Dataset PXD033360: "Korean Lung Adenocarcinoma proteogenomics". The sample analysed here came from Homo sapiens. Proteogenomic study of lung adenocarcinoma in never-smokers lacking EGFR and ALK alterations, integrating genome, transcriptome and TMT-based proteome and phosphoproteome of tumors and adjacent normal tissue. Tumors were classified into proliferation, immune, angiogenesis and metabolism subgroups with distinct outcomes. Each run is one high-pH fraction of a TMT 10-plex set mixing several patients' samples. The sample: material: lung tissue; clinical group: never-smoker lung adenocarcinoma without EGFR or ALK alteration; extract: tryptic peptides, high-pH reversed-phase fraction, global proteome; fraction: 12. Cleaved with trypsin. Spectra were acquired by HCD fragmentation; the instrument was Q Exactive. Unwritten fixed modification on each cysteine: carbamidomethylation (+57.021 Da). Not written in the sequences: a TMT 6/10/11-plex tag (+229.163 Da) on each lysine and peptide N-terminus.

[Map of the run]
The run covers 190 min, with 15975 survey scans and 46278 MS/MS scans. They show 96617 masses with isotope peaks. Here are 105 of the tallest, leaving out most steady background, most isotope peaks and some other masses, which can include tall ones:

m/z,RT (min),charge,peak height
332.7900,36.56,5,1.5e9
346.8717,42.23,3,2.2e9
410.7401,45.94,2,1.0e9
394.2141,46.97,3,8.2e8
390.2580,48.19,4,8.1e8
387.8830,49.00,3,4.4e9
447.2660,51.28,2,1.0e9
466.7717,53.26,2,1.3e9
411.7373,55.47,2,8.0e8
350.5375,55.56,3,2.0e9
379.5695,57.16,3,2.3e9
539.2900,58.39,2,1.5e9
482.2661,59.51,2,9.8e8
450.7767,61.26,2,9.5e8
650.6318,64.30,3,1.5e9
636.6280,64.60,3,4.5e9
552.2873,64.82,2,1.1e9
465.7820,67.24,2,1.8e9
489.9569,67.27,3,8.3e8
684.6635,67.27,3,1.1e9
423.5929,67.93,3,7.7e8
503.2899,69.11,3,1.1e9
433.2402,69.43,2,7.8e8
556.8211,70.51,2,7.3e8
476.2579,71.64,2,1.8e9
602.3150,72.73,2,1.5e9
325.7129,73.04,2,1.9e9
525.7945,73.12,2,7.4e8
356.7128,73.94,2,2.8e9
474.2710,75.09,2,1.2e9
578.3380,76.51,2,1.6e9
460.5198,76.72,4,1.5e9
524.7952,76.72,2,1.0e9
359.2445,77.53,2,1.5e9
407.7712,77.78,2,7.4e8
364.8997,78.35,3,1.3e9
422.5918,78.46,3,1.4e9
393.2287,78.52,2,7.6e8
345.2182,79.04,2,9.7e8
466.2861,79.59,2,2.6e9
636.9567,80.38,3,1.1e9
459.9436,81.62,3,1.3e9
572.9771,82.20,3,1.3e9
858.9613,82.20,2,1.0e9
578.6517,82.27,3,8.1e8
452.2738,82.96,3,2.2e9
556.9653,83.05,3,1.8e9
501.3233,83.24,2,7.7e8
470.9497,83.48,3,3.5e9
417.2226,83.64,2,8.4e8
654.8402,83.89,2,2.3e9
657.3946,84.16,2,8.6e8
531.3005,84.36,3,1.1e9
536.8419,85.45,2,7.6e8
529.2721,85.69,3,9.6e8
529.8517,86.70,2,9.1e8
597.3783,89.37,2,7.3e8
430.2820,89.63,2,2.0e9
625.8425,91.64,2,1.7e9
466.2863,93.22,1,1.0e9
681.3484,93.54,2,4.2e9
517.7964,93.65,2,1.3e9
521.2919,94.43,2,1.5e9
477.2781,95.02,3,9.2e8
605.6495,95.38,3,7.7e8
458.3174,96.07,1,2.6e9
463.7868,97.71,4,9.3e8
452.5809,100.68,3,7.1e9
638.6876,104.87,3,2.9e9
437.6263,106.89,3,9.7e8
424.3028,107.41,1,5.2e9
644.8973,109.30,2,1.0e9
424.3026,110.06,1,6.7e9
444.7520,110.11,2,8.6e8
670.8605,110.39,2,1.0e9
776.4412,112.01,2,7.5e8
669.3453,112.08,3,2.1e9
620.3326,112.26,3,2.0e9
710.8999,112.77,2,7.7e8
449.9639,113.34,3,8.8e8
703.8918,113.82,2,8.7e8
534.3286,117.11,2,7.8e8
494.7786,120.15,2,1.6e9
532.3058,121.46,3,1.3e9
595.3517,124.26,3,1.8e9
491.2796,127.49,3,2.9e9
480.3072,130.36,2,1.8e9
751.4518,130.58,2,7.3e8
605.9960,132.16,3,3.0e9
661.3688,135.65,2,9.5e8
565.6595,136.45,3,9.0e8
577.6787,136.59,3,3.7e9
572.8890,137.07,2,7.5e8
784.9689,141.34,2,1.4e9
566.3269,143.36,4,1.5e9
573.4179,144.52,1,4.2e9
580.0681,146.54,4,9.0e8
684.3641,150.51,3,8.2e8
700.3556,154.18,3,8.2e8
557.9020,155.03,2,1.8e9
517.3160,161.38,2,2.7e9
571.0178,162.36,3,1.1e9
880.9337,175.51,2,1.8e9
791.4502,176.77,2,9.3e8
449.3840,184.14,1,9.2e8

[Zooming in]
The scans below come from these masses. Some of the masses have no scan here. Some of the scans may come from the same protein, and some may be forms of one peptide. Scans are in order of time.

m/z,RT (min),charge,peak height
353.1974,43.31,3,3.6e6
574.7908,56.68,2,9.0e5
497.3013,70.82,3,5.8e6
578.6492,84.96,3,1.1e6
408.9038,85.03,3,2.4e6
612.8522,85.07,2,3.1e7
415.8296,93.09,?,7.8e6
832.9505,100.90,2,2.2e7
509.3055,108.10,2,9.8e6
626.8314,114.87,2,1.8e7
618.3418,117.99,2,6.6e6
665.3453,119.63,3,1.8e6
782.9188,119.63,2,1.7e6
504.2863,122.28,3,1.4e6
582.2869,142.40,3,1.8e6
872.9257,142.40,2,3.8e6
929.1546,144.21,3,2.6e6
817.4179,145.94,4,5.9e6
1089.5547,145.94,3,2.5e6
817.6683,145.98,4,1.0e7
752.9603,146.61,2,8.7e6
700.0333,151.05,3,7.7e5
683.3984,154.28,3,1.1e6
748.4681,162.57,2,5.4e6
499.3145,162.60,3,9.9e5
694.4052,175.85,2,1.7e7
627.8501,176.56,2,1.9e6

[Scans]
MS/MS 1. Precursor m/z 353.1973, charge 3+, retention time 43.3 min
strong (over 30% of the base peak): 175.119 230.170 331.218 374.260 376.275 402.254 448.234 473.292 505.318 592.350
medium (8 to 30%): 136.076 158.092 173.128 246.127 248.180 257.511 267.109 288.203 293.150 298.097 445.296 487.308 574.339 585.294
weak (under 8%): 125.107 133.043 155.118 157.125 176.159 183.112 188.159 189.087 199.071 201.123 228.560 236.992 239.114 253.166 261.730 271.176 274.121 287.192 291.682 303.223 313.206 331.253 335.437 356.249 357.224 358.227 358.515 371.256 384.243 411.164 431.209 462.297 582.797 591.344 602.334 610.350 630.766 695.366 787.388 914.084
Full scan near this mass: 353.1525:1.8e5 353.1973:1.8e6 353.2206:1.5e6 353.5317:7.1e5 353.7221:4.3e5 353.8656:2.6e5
Top candidate: TAAHCLR, 95%
Peak identities: imm C(cam) = 133.043, y1-NH3 = 158.092, y1 = 175.119, whole tag = 230.170, internal CL-CO = 246.127, y2-NH3 = 271.176, internal CL = 274.121, y2 = 288.203, y4 2+ = 293.150, internal HC = 298.097, a1 = 303.223, b1 = 331.218, a2 = 374.260, b2-H2O = 384.243, b2 = 402.254, y3-NH3 = 431.209, a3 = 445.296, y3 = 448.234, b3 = 473.292, y4 = 585.294, b4 = 610.350

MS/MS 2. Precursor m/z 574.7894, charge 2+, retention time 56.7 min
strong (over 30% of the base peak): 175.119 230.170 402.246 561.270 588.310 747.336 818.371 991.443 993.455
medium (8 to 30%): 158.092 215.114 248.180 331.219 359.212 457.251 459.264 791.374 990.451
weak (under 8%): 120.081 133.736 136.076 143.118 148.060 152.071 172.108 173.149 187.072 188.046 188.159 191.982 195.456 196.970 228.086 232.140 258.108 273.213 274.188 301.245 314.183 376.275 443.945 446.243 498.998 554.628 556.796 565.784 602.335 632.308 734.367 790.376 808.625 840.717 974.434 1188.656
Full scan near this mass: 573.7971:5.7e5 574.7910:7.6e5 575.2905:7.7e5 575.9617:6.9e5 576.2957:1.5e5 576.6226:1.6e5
Top candidate: ESDADAVGR, 99%
Peak identities: y1-NH3 = 158.092, y1 = 175.119, internal DA = 187.072, y2-NH3 = 215.114, whole tag = 230.170, y2 = 232.140, internal ADA = 258.108, y3-NH3 = 314.183, a1 = 331.219, b1 = 359.212, y4 = 402.246, b2 = 446.243, b3 = 561.270, prec-H2O 2+ = 565.784, y6 = 588.310, b4 = 632.308, b5 = 747.336, y8 = 790.376, b6 = 818.371

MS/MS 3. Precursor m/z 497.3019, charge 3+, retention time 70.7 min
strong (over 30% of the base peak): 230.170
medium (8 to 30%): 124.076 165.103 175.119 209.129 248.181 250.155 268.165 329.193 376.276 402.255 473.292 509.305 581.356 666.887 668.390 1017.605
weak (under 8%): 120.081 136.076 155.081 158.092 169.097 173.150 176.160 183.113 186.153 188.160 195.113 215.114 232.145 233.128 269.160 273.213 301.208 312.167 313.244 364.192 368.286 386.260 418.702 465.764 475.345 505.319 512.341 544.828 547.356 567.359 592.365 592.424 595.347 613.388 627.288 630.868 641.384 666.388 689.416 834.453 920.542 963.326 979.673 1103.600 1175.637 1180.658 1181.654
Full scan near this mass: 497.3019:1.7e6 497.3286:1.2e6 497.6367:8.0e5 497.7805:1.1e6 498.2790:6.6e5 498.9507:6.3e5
Top candidate: ATAPAYKPGR, 99%
Peak identities: imm Y = 136.076, y1-NH3 = 158.092, y3 2+ = 165.103, y1 = 175.119, y2-NH3 = 215.114, whole tag = 230.170, a1 = 273.213, b1 = 301.208, y3-NH3 = 312.167, y3 = 329.193, b2 = 402.255, b3 = 473.292, y7 2+ = 509.305, internal KPG = 512.341, y8 2+ = 544.828, b7 2+ = 581.356, internal AYK = 592.365, y9 2+ = 595.347, a5 = 613.388, b5 = 641.384, internal PAYK = 689.416, y7 = 1017.605

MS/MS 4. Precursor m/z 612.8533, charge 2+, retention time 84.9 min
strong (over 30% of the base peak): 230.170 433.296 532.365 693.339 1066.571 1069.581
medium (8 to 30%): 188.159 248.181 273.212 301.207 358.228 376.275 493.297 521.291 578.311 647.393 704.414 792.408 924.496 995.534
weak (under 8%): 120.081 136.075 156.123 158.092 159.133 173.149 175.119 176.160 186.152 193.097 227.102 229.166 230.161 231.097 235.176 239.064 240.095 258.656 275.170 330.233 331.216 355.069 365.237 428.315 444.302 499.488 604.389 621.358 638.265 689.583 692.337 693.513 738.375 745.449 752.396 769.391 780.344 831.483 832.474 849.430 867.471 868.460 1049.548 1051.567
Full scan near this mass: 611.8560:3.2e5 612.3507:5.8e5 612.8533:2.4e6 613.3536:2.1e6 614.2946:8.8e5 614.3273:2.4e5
Top candidate: AYNDVGK, 95%
Peak identities: imm Y = 136.075, whole tag = 230.170, a1 = 273.212, b1 = 301.207, y1 = 376.275, y2 = 433.296, y3 = 532.365, b3 = 578.311, y4 = 647.393, b4 = 693.339, b5 = 792.408, b6 = 849.430, y6 = 924.496

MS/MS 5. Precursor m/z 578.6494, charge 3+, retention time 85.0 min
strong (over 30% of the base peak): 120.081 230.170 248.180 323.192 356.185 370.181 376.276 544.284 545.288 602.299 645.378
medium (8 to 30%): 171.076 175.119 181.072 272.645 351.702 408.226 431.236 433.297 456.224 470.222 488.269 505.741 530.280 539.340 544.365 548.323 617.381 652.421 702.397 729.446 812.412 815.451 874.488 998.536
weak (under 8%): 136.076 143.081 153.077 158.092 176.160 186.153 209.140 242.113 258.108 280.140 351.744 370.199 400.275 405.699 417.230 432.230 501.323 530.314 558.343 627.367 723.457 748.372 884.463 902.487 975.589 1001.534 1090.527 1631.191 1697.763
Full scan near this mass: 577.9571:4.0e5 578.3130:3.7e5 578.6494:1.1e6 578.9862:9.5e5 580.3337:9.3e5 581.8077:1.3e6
Top candidate: QEDHAEAALYK picked at isotope +1, 99%
Peak identities: imm Y = 136.076, whole tag = 230.170, b4 2+ = 370.181, y1 = 376.276, b5 2+ = 405.699, b6 2+ = 470.222, b7 2+ = 505.741, y2 = 539.340, b3 = 602.299, y3 = 652.421, y4 = 723.457

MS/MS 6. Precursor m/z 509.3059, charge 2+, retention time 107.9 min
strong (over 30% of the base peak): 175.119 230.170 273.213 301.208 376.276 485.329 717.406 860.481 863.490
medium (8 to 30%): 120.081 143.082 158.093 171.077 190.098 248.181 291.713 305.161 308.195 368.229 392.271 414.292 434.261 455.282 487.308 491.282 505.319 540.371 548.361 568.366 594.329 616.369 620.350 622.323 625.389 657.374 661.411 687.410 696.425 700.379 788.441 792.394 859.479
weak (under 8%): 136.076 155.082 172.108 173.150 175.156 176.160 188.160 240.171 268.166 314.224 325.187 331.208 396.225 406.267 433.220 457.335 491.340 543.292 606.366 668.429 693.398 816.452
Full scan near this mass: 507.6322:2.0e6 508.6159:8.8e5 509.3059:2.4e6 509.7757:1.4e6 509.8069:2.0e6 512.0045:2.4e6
Top candidate: APGLGAFR, 99%
Peak identities: imm F = 120.081, y1-NH3 = 158.093, y1 = 175.119, whole tag = 230.170, internal PGL = 268.166, a1 = 273.213, b1 = 301.208, y2-NH3 = 305.161, internal PGLG = 325.187, internal PGLGA = 396.225, y4-NH3 = 433.220, b3 = 455.282, a4 = 540.371, internal PGLGAF = 543.292, b4 = 568.366, y6 = 620.350, b5 = 625.389, a6 = 668.429, b6 = 696.425, y7-NH3 = 700.379, y7 = 717.406

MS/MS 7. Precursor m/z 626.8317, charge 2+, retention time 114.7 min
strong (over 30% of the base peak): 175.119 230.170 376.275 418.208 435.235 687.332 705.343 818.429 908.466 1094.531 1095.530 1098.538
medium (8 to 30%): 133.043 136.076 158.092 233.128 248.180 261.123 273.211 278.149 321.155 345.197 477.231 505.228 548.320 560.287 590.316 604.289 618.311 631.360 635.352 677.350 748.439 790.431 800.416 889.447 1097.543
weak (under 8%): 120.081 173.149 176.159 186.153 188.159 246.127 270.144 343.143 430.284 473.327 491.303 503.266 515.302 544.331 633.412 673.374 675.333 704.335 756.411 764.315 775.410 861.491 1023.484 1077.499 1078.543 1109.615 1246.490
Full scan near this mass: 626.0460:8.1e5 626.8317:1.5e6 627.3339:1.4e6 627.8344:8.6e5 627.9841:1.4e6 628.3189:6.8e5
Top candidate: DCLSIPYR, 99%
Peak identities: imm C(cam) = 133.043, imm Y = 136.076, y1-NH3 = 158.092, y1 = 175.119, whole tag = 230.170, internal PY-CO = 233.128, internal PY = 261.123, y2-NH3 = 321.155, b1 = 345.197, y3-NH3 = 418.208, y3 = 435.235, a2 = 477.231, b2 = 505.228, y4 = 548.320, a3 = 590.316, b3 = 618.311, y5 = 635.352, a4 = 677.350, b4-H2O = 687.332, b4 = 705.343, y6 = 748.439, a5 = 790.431, b5-H2O = 800.416, b5 = 818.429, y7 = 908.466, b7 = 1078.543

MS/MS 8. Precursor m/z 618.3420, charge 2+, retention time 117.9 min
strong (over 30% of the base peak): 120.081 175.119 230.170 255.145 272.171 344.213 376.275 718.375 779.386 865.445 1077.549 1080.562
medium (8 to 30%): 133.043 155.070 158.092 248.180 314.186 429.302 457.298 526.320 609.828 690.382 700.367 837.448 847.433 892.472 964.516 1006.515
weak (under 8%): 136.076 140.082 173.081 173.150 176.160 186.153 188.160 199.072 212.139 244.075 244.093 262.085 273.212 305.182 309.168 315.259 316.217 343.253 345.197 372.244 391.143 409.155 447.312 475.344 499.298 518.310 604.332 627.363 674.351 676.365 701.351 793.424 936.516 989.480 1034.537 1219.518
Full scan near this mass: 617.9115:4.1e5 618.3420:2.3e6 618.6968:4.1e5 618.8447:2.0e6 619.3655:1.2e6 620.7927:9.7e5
Top candidate: NICTFVPR, 99%
Peak identities: imm F = 120.081, imm C(cam) = 133.043, y1-NH3 = 158.092, y1 = 175.119, whole tag = 230.170, internal CT-H2O = 244.075, y2-NH3 = 255.145, internal CT = 262.085, y2 = 272.171, a1 = 316.217, b1 = 344.213, internal CTF-H2O = 391.143, internal CTF = 409.155, a2 = 429.302, b2 = 457.298, y4 = 518.310, prec-NH3 2+ = 609.828, a4 = 690.382, b4-H2O = 700.367, b4-NH3 = 701.351, b4 = 718.375, y6 = 779.386, a5 = 837.448, b5-H2O = 847.433, b5 = 865.445, y7 = 892.472, a6 = 936.516, b6 = 964.516

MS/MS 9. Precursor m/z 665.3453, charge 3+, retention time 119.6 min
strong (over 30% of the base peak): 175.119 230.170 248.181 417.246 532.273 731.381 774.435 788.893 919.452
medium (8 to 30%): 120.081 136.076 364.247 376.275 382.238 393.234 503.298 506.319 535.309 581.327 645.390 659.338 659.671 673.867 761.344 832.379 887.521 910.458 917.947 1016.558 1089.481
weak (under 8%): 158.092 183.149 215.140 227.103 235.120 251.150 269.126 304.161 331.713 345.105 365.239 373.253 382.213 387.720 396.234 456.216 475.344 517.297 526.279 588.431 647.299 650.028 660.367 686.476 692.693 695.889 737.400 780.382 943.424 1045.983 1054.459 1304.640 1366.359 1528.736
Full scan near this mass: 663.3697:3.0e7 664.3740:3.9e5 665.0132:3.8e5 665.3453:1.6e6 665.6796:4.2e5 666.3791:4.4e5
Top candidate: YIRELEQANDDLER picked at isotope +1, 99%
Peak identities: imm Y = 136.076, y1-NH3 = 158.092, y1 = 175.119, whole tag = 230.170, y2 = 304.161, b3 2+ = 331.713, internal NDD = 345.105, a1 = 365.239, b4-NH3 2+ = 387.720, b1 = 393.234, b4 2+ = 396.234, y3 = 417.246, b2 = 506.319, b6 2+ = 517.297, y4 = 532.273, b7 2+ = 581.327, b3-NH3 = 645.390, y5 = 647.299, prec-NH3 3+ = 659.338, prec-NH3 3+ M+1 = 659.671, b9 2+ = 673.867, b10 2+ = 731.381, y6 = 761.344, b4-NH3 = 774.435, b11-NH3 2+ = 780.382, b11 2+ = 788.893, y7 = 832.379, b5-NH3 = 887.521, b6-NH3 = 1016.558, y9 = 1089.481

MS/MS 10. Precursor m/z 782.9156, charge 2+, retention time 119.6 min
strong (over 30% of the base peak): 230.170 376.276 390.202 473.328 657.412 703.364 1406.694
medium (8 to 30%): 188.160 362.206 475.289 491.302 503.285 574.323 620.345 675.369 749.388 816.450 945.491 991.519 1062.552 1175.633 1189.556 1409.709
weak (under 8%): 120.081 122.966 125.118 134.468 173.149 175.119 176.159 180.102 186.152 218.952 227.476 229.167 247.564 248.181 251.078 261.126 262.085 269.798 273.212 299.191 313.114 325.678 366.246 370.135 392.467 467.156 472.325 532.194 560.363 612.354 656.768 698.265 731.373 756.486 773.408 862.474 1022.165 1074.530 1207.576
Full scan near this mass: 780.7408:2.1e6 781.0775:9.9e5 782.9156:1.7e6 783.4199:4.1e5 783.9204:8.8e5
Top candidate: CLAEIEEDK, 99%
Peak identities: whole tag = 230.170, a1 = 362.206, y1 = 376.276, b1 = 390.202, a2 = 475.289, y2 = 491.302, b2 = 503.285, b3 = 574.323, y3 = 620.345, a4 = 675.369, b4 = 703.364, y4-H2O = 731.373, y4 = 749.388, b5 = 816.450, y5 = 862.474, b6 = 945.491, y6 = 991.519, y7 = 1062.552, b7 = 1074.530, y8 = 1175.633, b8 = 1189.556

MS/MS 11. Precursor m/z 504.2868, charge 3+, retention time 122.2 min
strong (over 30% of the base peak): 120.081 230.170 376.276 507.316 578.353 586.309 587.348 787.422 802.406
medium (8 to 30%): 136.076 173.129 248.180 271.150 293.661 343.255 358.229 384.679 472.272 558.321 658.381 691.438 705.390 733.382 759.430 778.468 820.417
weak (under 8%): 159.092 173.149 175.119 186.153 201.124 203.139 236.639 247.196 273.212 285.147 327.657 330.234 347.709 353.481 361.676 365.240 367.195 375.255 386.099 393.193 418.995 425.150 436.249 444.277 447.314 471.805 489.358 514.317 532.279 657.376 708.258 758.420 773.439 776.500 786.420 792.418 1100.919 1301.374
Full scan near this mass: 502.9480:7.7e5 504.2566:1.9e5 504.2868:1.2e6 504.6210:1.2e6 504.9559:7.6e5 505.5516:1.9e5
Top candidate: QNNFSLAMK, 99%
Peak identities: imm F = 120.081, internal SL-CO = 173.129, internal SL = 201.124, whole tag = 230.170, a1 = 330.234, b1 = 358.229, y1 = 376.276, a2 = 444.277, b2 = 472.272, y2 = 507.316, a3 = 558.321, y3 = 578.353, b3 = 586.309, y4 = 691.438, a4 = 705.390, b4 = 733.382, y5 = 778.468, a5 = 792.418, b5-H2O = 802.406, b5 = 820.417

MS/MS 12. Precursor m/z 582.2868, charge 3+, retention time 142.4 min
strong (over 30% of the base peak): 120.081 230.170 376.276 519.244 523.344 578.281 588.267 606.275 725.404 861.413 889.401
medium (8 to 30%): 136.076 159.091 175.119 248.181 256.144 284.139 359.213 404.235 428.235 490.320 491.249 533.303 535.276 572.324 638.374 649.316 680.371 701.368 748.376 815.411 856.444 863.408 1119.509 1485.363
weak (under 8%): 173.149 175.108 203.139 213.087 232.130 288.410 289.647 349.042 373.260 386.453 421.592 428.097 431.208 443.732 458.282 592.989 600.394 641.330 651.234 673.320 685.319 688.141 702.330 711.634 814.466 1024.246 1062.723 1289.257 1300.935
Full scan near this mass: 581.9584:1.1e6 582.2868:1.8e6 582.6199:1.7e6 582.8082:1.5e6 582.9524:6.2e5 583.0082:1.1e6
Top candidate: ECSPWMSDFK, 99%
Peak identities: imm F = 120.081, imm W = 159.091, whole tag = 230.170, internal PW-CO = 256.144, internal PW = 284.139, b1 = 359.213, y1 = 376.276, a2 = 491.249, b2 = 519.244, y2 = 523.344, a3 = 578.281, b3-H2O = 588.267, b3 = 606.275, y3 = 638.374, b4-H2O = 685.319, y4 = 725.404, y5 = 856.444, a5 = 861.413, b5 = 889.401

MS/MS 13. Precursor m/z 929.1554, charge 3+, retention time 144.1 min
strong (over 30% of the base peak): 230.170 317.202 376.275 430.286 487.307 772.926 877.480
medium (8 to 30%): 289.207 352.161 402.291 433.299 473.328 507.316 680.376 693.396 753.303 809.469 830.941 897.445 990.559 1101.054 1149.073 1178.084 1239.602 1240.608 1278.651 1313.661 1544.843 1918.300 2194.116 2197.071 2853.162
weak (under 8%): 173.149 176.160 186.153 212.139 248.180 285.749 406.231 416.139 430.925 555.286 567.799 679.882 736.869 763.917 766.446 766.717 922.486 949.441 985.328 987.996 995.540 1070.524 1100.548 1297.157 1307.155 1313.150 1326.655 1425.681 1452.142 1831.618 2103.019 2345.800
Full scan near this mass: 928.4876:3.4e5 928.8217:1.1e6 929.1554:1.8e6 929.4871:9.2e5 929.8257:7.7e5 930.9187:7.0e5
Top candidate: SLGPPQGEEDSVPRDLPSWMK picked at isotope +2, 99%
Peak identities: whole tag = 230.170, a1 = 289.207, b1 = 317.202, y1 = 376.275, a2 = 402.291, b2 = 430.286, b3 = 487.307, y2 = 507.316, y9 2+ = 679.882, y3 = 693.396, y11-H2O 2+ = 763.917, y11 2+ = 772.926, b6 = 809.469, y5 = 877.480, b15 2+ = 897.445, prec-H2O 3+ = 922.486, y15 2+ = 987.996, y6 = 990.559, b8 = 995.540, y17 2+ = 1100.548, y17 2+ M+1 = 1101.054, y18 2+ = 1149.073, b10 = 1239.602, b10 M+1 = 1240.608, y11 = 1544.843, y16 = 2103.019

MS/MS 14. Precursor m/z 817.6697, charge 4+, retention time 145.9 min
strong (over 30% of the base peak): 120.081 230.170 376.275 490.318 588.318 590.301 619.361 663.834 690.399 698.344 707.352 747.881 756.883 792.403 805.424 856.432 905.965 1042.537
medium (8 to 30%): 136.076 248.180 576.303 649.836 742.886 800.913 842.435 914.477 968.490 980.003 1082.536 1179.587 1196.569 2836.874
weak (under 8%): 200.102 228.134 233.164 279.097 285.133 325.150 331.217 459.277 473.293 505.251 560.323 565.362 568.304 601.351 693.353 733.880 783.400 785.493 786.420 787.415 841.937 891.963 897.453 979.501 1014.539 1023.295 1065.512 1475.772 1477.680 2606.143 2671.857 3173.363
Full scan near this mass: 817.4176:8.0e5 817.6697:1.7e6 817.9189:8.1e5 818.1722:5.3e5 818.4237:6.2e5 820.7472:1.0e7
Top candidate: TQEPTQQHFSVAQVFLNNYDAENK picked at isotope +1, 99%
Peak identities: imm F = 120.081, imm Y = 136.076, internal AQ = 200.102, internal QV = 228.134, whole tag = 230.170, internal YD = 279.097, internal HF = 285.133, b1 = 331.217, y1 = 376.275, b2 = 459.277, y2-NH3 = 473.293, y2 = 490.318, a3 = 560.323, b3 = 588.318, b8 2+ = 590.301, y3-H2O = 601.351, y3 = 619.361, b9 2+ = 663.834, y4 = 690.399, b10-H2O 2+ = 698.344, b10 2+ = 707.352, b11-H2O 2+ = 747.881, b11 2+ = 756.883, b12-H2O 2+ = 783.400, b5 = 786.420, y5-H2O = 787.415, b12 2+ = 792.403, y5 = 805.424, y12 2+ = 842.435, b13 2+ = 856.432, b6-NH3 = 897.453, b14 2+ = 905.965, b6 = 914.477, y6 = 968.490, b15 2+ = 979.501, b15 2+ M+1 = 980.003, a7 = 1014.539, b7 = 1042.537, y7-NH3 = 1065.512, y7 = 1082.536, b8 = 1179.587, y8 = 1196.569

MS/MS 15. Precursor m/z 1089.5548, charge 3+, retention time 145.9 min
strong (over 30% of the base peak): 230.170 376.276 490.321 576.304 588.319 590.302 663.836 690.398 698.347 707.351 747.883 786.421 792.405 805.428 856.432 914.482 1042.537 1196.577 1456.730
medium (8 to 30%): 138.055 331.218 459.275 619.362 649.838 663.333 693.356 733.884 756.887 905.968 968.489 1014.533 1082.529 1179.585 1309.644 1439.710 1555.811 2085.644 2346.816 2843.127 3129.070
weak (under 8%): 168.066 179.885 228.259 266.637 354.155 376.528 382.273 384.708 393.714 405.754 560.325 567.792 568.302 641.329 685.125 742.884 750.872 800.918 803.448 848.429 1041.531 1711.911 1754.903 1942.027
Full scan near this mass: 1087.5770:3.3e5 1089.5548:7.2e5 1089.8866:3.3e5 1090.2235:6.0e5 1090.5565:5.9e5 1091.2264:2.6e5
Top candidate: TQEPTQQHFSVAQVFLNNYDAENK, 99%
Peak identities: whole tag = 230.170, b1 = 331.218, y1 = 376.276, b2 = 459.275, y2 = 490.321, a3 = 560.325, b3 = 588.319, b8 2+ = 590.302, y3 = 619.362, b9 2+ = 663.836, y4 = 690.398, b10-H2O 2+ = 698.347, b10 2+ = 707.351, b11-H2O 2+ = 747.883, b11 2+ = 756.887, b5 = 786.421, b12 2+ = 792.405, y5 = 805.428, b13 2+ = 856.432, b14 2+ = 905.968, b6 = 914.482, y6 = 968.489, b7 = 1042.537, y7 = 1082.529, y8 = 1196.577, y10-NH3 = 1439.710, y10 = 1456.730, y13 = 1754.903

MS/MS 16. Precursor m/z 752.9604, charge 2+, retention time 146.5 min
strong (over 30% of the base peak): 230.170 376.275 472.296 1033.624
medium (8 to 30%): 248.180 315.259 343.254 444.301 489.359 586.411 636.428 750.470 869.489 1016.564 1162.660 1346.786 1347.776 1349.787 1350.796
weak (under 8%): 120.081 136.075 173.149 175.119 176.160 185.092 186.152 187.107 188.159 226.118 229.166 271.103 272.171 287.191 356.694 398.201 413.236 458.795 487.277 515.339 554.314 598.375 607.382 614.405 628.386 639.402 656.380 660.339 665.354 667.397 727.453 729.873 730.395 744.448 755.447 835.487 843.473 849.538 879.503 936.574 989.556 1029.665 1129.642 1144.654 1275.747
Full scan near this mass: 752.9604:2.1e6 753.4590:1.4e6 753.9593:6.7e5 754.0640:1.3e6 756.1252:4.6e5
Top candidate: IEPSVNFLK, 99%
Peak identities: imm F = 120.081, internal PS = 185.092, internal SV = 187.107, whole tag = 230.170, a1 = 315.259, b1 = 343.254, y1 = 376.275, internal PSVN = 398.201, a2 = 444.301, b2 = 472.296, y2 = 489.359, a4 = 628.386, y3 = 636.428, b4 = 656.380, a5 = 727.453, prec-NH3 2+ = 744.448, y4 = 750.470, b5 = 755.447, y5 = 849.538, b6 = 869.489, y6 = 936.574, b7 = 1016.564, y7 = 1033.624, b8 = 1129.642, y8-H2O = 1144.654, y8 = 1162.660

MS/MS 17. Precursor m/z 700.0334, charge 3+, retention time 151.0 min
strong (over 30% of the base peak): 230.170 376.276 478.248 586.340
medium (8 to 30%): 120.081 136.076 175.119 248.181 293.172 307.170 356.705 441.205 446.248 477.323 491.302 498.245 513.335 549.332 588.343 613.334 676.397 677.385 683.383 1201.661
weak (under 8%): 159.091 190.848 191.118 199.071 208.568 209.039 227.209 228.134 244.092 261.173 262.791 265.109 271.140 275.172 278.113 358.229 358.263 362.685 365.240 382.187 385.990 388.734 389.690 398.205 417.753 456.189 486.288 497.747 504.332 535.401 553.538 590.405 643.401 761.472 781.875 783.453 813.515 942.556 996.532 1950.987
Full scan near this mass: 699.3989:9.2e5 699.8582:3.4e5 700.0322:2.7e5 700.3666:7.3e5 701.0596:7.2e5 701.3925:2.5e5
Top candidate: M[Oxidation]VHVQDFTAFWDK, 85%
Peak identities: imm F = 120.081, imm W = 159.091, whole tag = 230.170, b3 2+ = 307.170, b4 2+ = 356.705, y1-H2O = 358.263, y1 = 376.276, b6 2+ = 478.248, y2 = 491.302, b3-CH4SO = 549.332, b3 = 613.334, y3 = 677.385, y6 = 996.532

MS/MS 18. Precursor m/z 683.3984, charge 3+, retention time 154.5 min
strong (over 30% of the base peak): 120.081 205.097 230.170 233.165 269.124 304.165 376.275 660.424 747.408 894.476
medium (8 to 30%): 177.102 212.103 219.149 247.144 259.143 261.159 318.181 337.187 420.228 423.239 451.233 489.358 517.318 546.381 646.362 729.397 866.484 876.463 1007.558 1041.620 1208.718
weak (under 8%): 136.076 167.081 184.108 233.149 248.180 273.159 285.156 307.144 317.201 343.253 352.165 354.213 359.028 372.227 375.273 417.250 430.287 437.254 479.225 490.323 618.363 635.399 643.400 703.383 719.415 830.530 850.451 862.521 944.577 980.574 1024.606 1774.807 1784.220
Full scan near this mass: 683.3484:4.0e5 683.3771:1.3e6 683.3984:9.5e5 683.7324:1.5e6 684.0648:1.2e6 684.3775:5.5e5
Top candidate: SLSETFLPNGINGIK, 99%
Peak identities: imm F = 120.081, internal PN-CO = 184.108, internal PN = 212.103, whole tag = 230.170, internal FL-CO = 233.165, internal FL = 261.159, internal PNG = 269.124, internal NGI = 285.156, b1 = 317.201, y1 = 376.275, b2 = 430.287, y2 = 489.358, b3 = 517.318, y3 = 546.381, a4 = 618.363, y4-NH3 = 643.400, b4 = 646.362, y4 = 660.424, a5 = 719.415, b5-H2O = 729.397, b5 = 747.408, y6 = 830.530, a6 = 866.484, b6-H2O = 876.463, b6 = 894.476, y7 = 944.577, b7 = 1007.558, y8-NH3 = 1024.606, y8 = 1041.620

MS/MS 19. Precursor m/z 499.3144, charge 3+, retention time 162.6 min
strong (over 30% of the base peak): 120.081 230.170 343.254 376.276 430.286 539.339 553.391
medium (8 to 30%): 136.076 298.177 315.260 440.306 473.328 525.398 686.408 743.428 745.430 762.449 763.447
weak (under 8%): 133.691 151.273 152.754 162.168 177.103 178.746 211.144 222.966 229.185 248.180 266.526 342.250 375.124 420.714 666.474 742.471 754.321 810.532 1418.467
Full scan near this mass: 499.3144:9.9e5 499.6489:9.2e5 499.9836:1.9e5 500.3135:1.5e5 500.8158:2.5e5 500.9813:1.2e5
Top candidate: LPLISGFYK, 99%
Peak identities: imm F = 120.081, imm Y = 136.076, internal PL = 211.144, whole tag = 230.170, a1 = 315.260, b1 = 343.254, y1 = 376.276, b2 = 440.306, a3 = 525.398, y2 = 539.339, b3 = 553.391, b4 = 666.474, y3 = 686.408, y4 = 743.428, b6 = 810.532

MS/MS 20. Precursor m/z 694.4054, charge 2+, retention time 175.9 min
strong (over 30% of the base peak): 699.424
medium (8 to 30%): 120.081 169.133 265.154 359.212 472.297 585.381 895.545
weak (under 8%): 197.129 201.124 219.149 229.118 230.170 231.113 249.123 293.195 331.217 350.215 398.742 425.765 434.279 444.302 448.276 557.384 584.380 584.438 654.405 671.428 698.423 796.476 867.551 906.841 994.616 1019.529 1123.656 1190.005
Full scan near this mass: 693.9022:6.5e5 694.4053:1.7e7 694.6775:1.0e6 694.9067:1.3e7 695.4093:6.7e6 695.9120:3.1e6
Top candidate: ELLNPVVEFV, 99%
Peak identities: imm F = 120.081, internal PV-CO = 169.133, internal PV = 197.129, internal VE-CO = 201.124, internal VE = 229.118, whole tag = 230.170, y2 = 265.154, a1 = 331.217, b1 = 359.212, a2 = 444.302, b2 = 472.297, a3 = 557.384, b3 = 585.381, a4 = 671.428, b4 = 699.424, b5 = 796.476, a6 = 867.551, b6 = 895.545, b7 = 994.616, b8 = 1123.656

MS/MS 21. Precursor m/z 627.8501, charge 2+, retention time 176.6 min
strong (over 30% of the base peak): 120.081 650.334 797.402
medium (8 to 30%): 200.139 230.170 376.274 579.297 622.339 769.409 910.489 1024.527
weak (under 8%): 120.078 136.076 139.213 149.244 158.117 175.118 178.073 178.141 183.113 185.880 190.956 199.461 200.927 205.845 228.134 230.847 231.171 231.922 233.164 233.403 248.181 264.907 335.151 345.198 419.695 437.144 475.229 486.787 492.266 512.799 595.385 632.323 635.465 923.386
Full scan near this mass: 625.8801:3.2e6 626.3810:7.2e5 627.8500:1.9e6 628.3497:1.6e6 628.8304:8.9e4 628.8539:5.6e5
Top candidate: DFSAFINLV, 99%
Peak identities: imm F = 120.081, internal IN-CO = 200.139, internal IN = 228.134, whole tag = 230.170, y2 = 231.171, b1 = 345.198, b2 = 492.266, b3 = 579.297, a4 = 622.339, b4-H2O = 632.323, b4 = 650.334, a5 = 769.409, b5 = 797.402, b6 = 910.489, b7 = 1024.527

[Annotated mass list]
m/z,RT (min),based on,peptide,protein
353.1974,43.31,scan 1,TAAHCLR,PRTN3 (or a close relative)
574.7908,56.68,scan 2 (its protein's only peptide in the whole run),ESDADAVGR,HDAC10 (rests on one peptide)
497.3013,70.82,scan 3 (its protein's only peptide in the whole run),ATAPAYKPGR,BOD1L1 (rests on one peptide)
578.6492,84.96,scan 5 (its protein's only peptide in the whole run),QEDHAEAALYK picked at isotope +1,KIT (rests on one peptide)
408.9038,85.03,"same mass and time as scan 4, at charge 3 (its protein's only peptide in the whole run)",AYNDVGK,KIT (rests on one peptide)
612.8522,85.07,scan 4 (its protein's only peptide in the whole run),AYNDVGK,KIT (rests on one peptide)
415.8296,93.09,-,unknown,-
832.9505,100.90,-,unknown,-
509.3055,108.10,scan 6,APGLGAFR,PRKDC
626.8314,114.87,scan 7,DCLSIPYR,PRKDC
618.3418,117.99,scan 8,NICTFVPR,PRTN3
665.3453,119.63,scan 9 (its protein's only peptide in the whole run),YIRELEQANDDLER picked at isotope +1,NDE1 (rests on one peptide)
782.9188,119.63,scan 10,CLAEIEEDK,PRKDC
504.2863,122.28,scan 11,QNNFSLAMK,PRKDC
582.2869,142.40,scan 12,ECSPWMSDFK,PRKDC
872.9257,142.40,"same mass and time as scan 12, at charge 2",ECSPWMSDFK,PRKDC
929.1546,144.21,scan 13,SLGPPQGEEDSVPRDLPSWMK picked at isotope +2,PRKDC
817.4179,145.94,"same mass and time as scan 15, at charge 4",TQEPTQQHFSVAQVFLNNYDAENK,PRTN3
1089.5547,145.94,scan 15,TQEPTQQHFSVAQVFLNNYDAENK,PRTN3
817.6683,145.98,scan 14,TQEPTQQHFSVAQVFLNNYDAENK picked at isotope +1,PRTN3
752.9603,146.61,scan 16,IEPSVNFLK,LMAN2
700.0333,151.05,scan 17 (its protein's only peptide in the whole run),M[Oxidation]VHVQDFTAFWDK,ABCC4 (rests on one peptide)
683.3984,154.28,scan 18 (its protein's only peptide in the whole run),SLSETFLPNGINGIK,STEAP2 (rests on one peptide)
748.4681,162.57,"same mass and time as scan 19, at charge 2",LPLISGFYK,PRKDC
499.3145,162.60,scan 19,LPLISGFYK,PRKDC
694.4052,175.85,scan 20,ELLNPVVEFV,PRKDC
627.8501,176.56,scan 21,DFSAFINLV,PRKDC

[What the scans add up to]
- Scans 1, 8, 14 and 15: 3 peptides of Myeloblastin (PRTN3, P24158). These scans cover residues 68-74, 92-115 and 186-193 of its 256 residues. 1 of the peptides could also come from a close relative.
- Scans 4 and 5: 2 peptides of Mast/stem cell growth factor receptor Kit (KIT, P10721). These scans cover residues 493-499 and 694-704 of its 976 residues.
- Scans 6, 7, 10, 11, 12, 13, 19, 20 and 21: 9 peptides of DNA-dependent protein kinase catalytic subunit (PRKDC, P78527). These scans cover residues 619-627, 660-668, 2107-2127, 2247-2254, 2453-2462, 3249-3257, 3347-3355, 3622-3629 and 3682-3691 of its 4128 residues.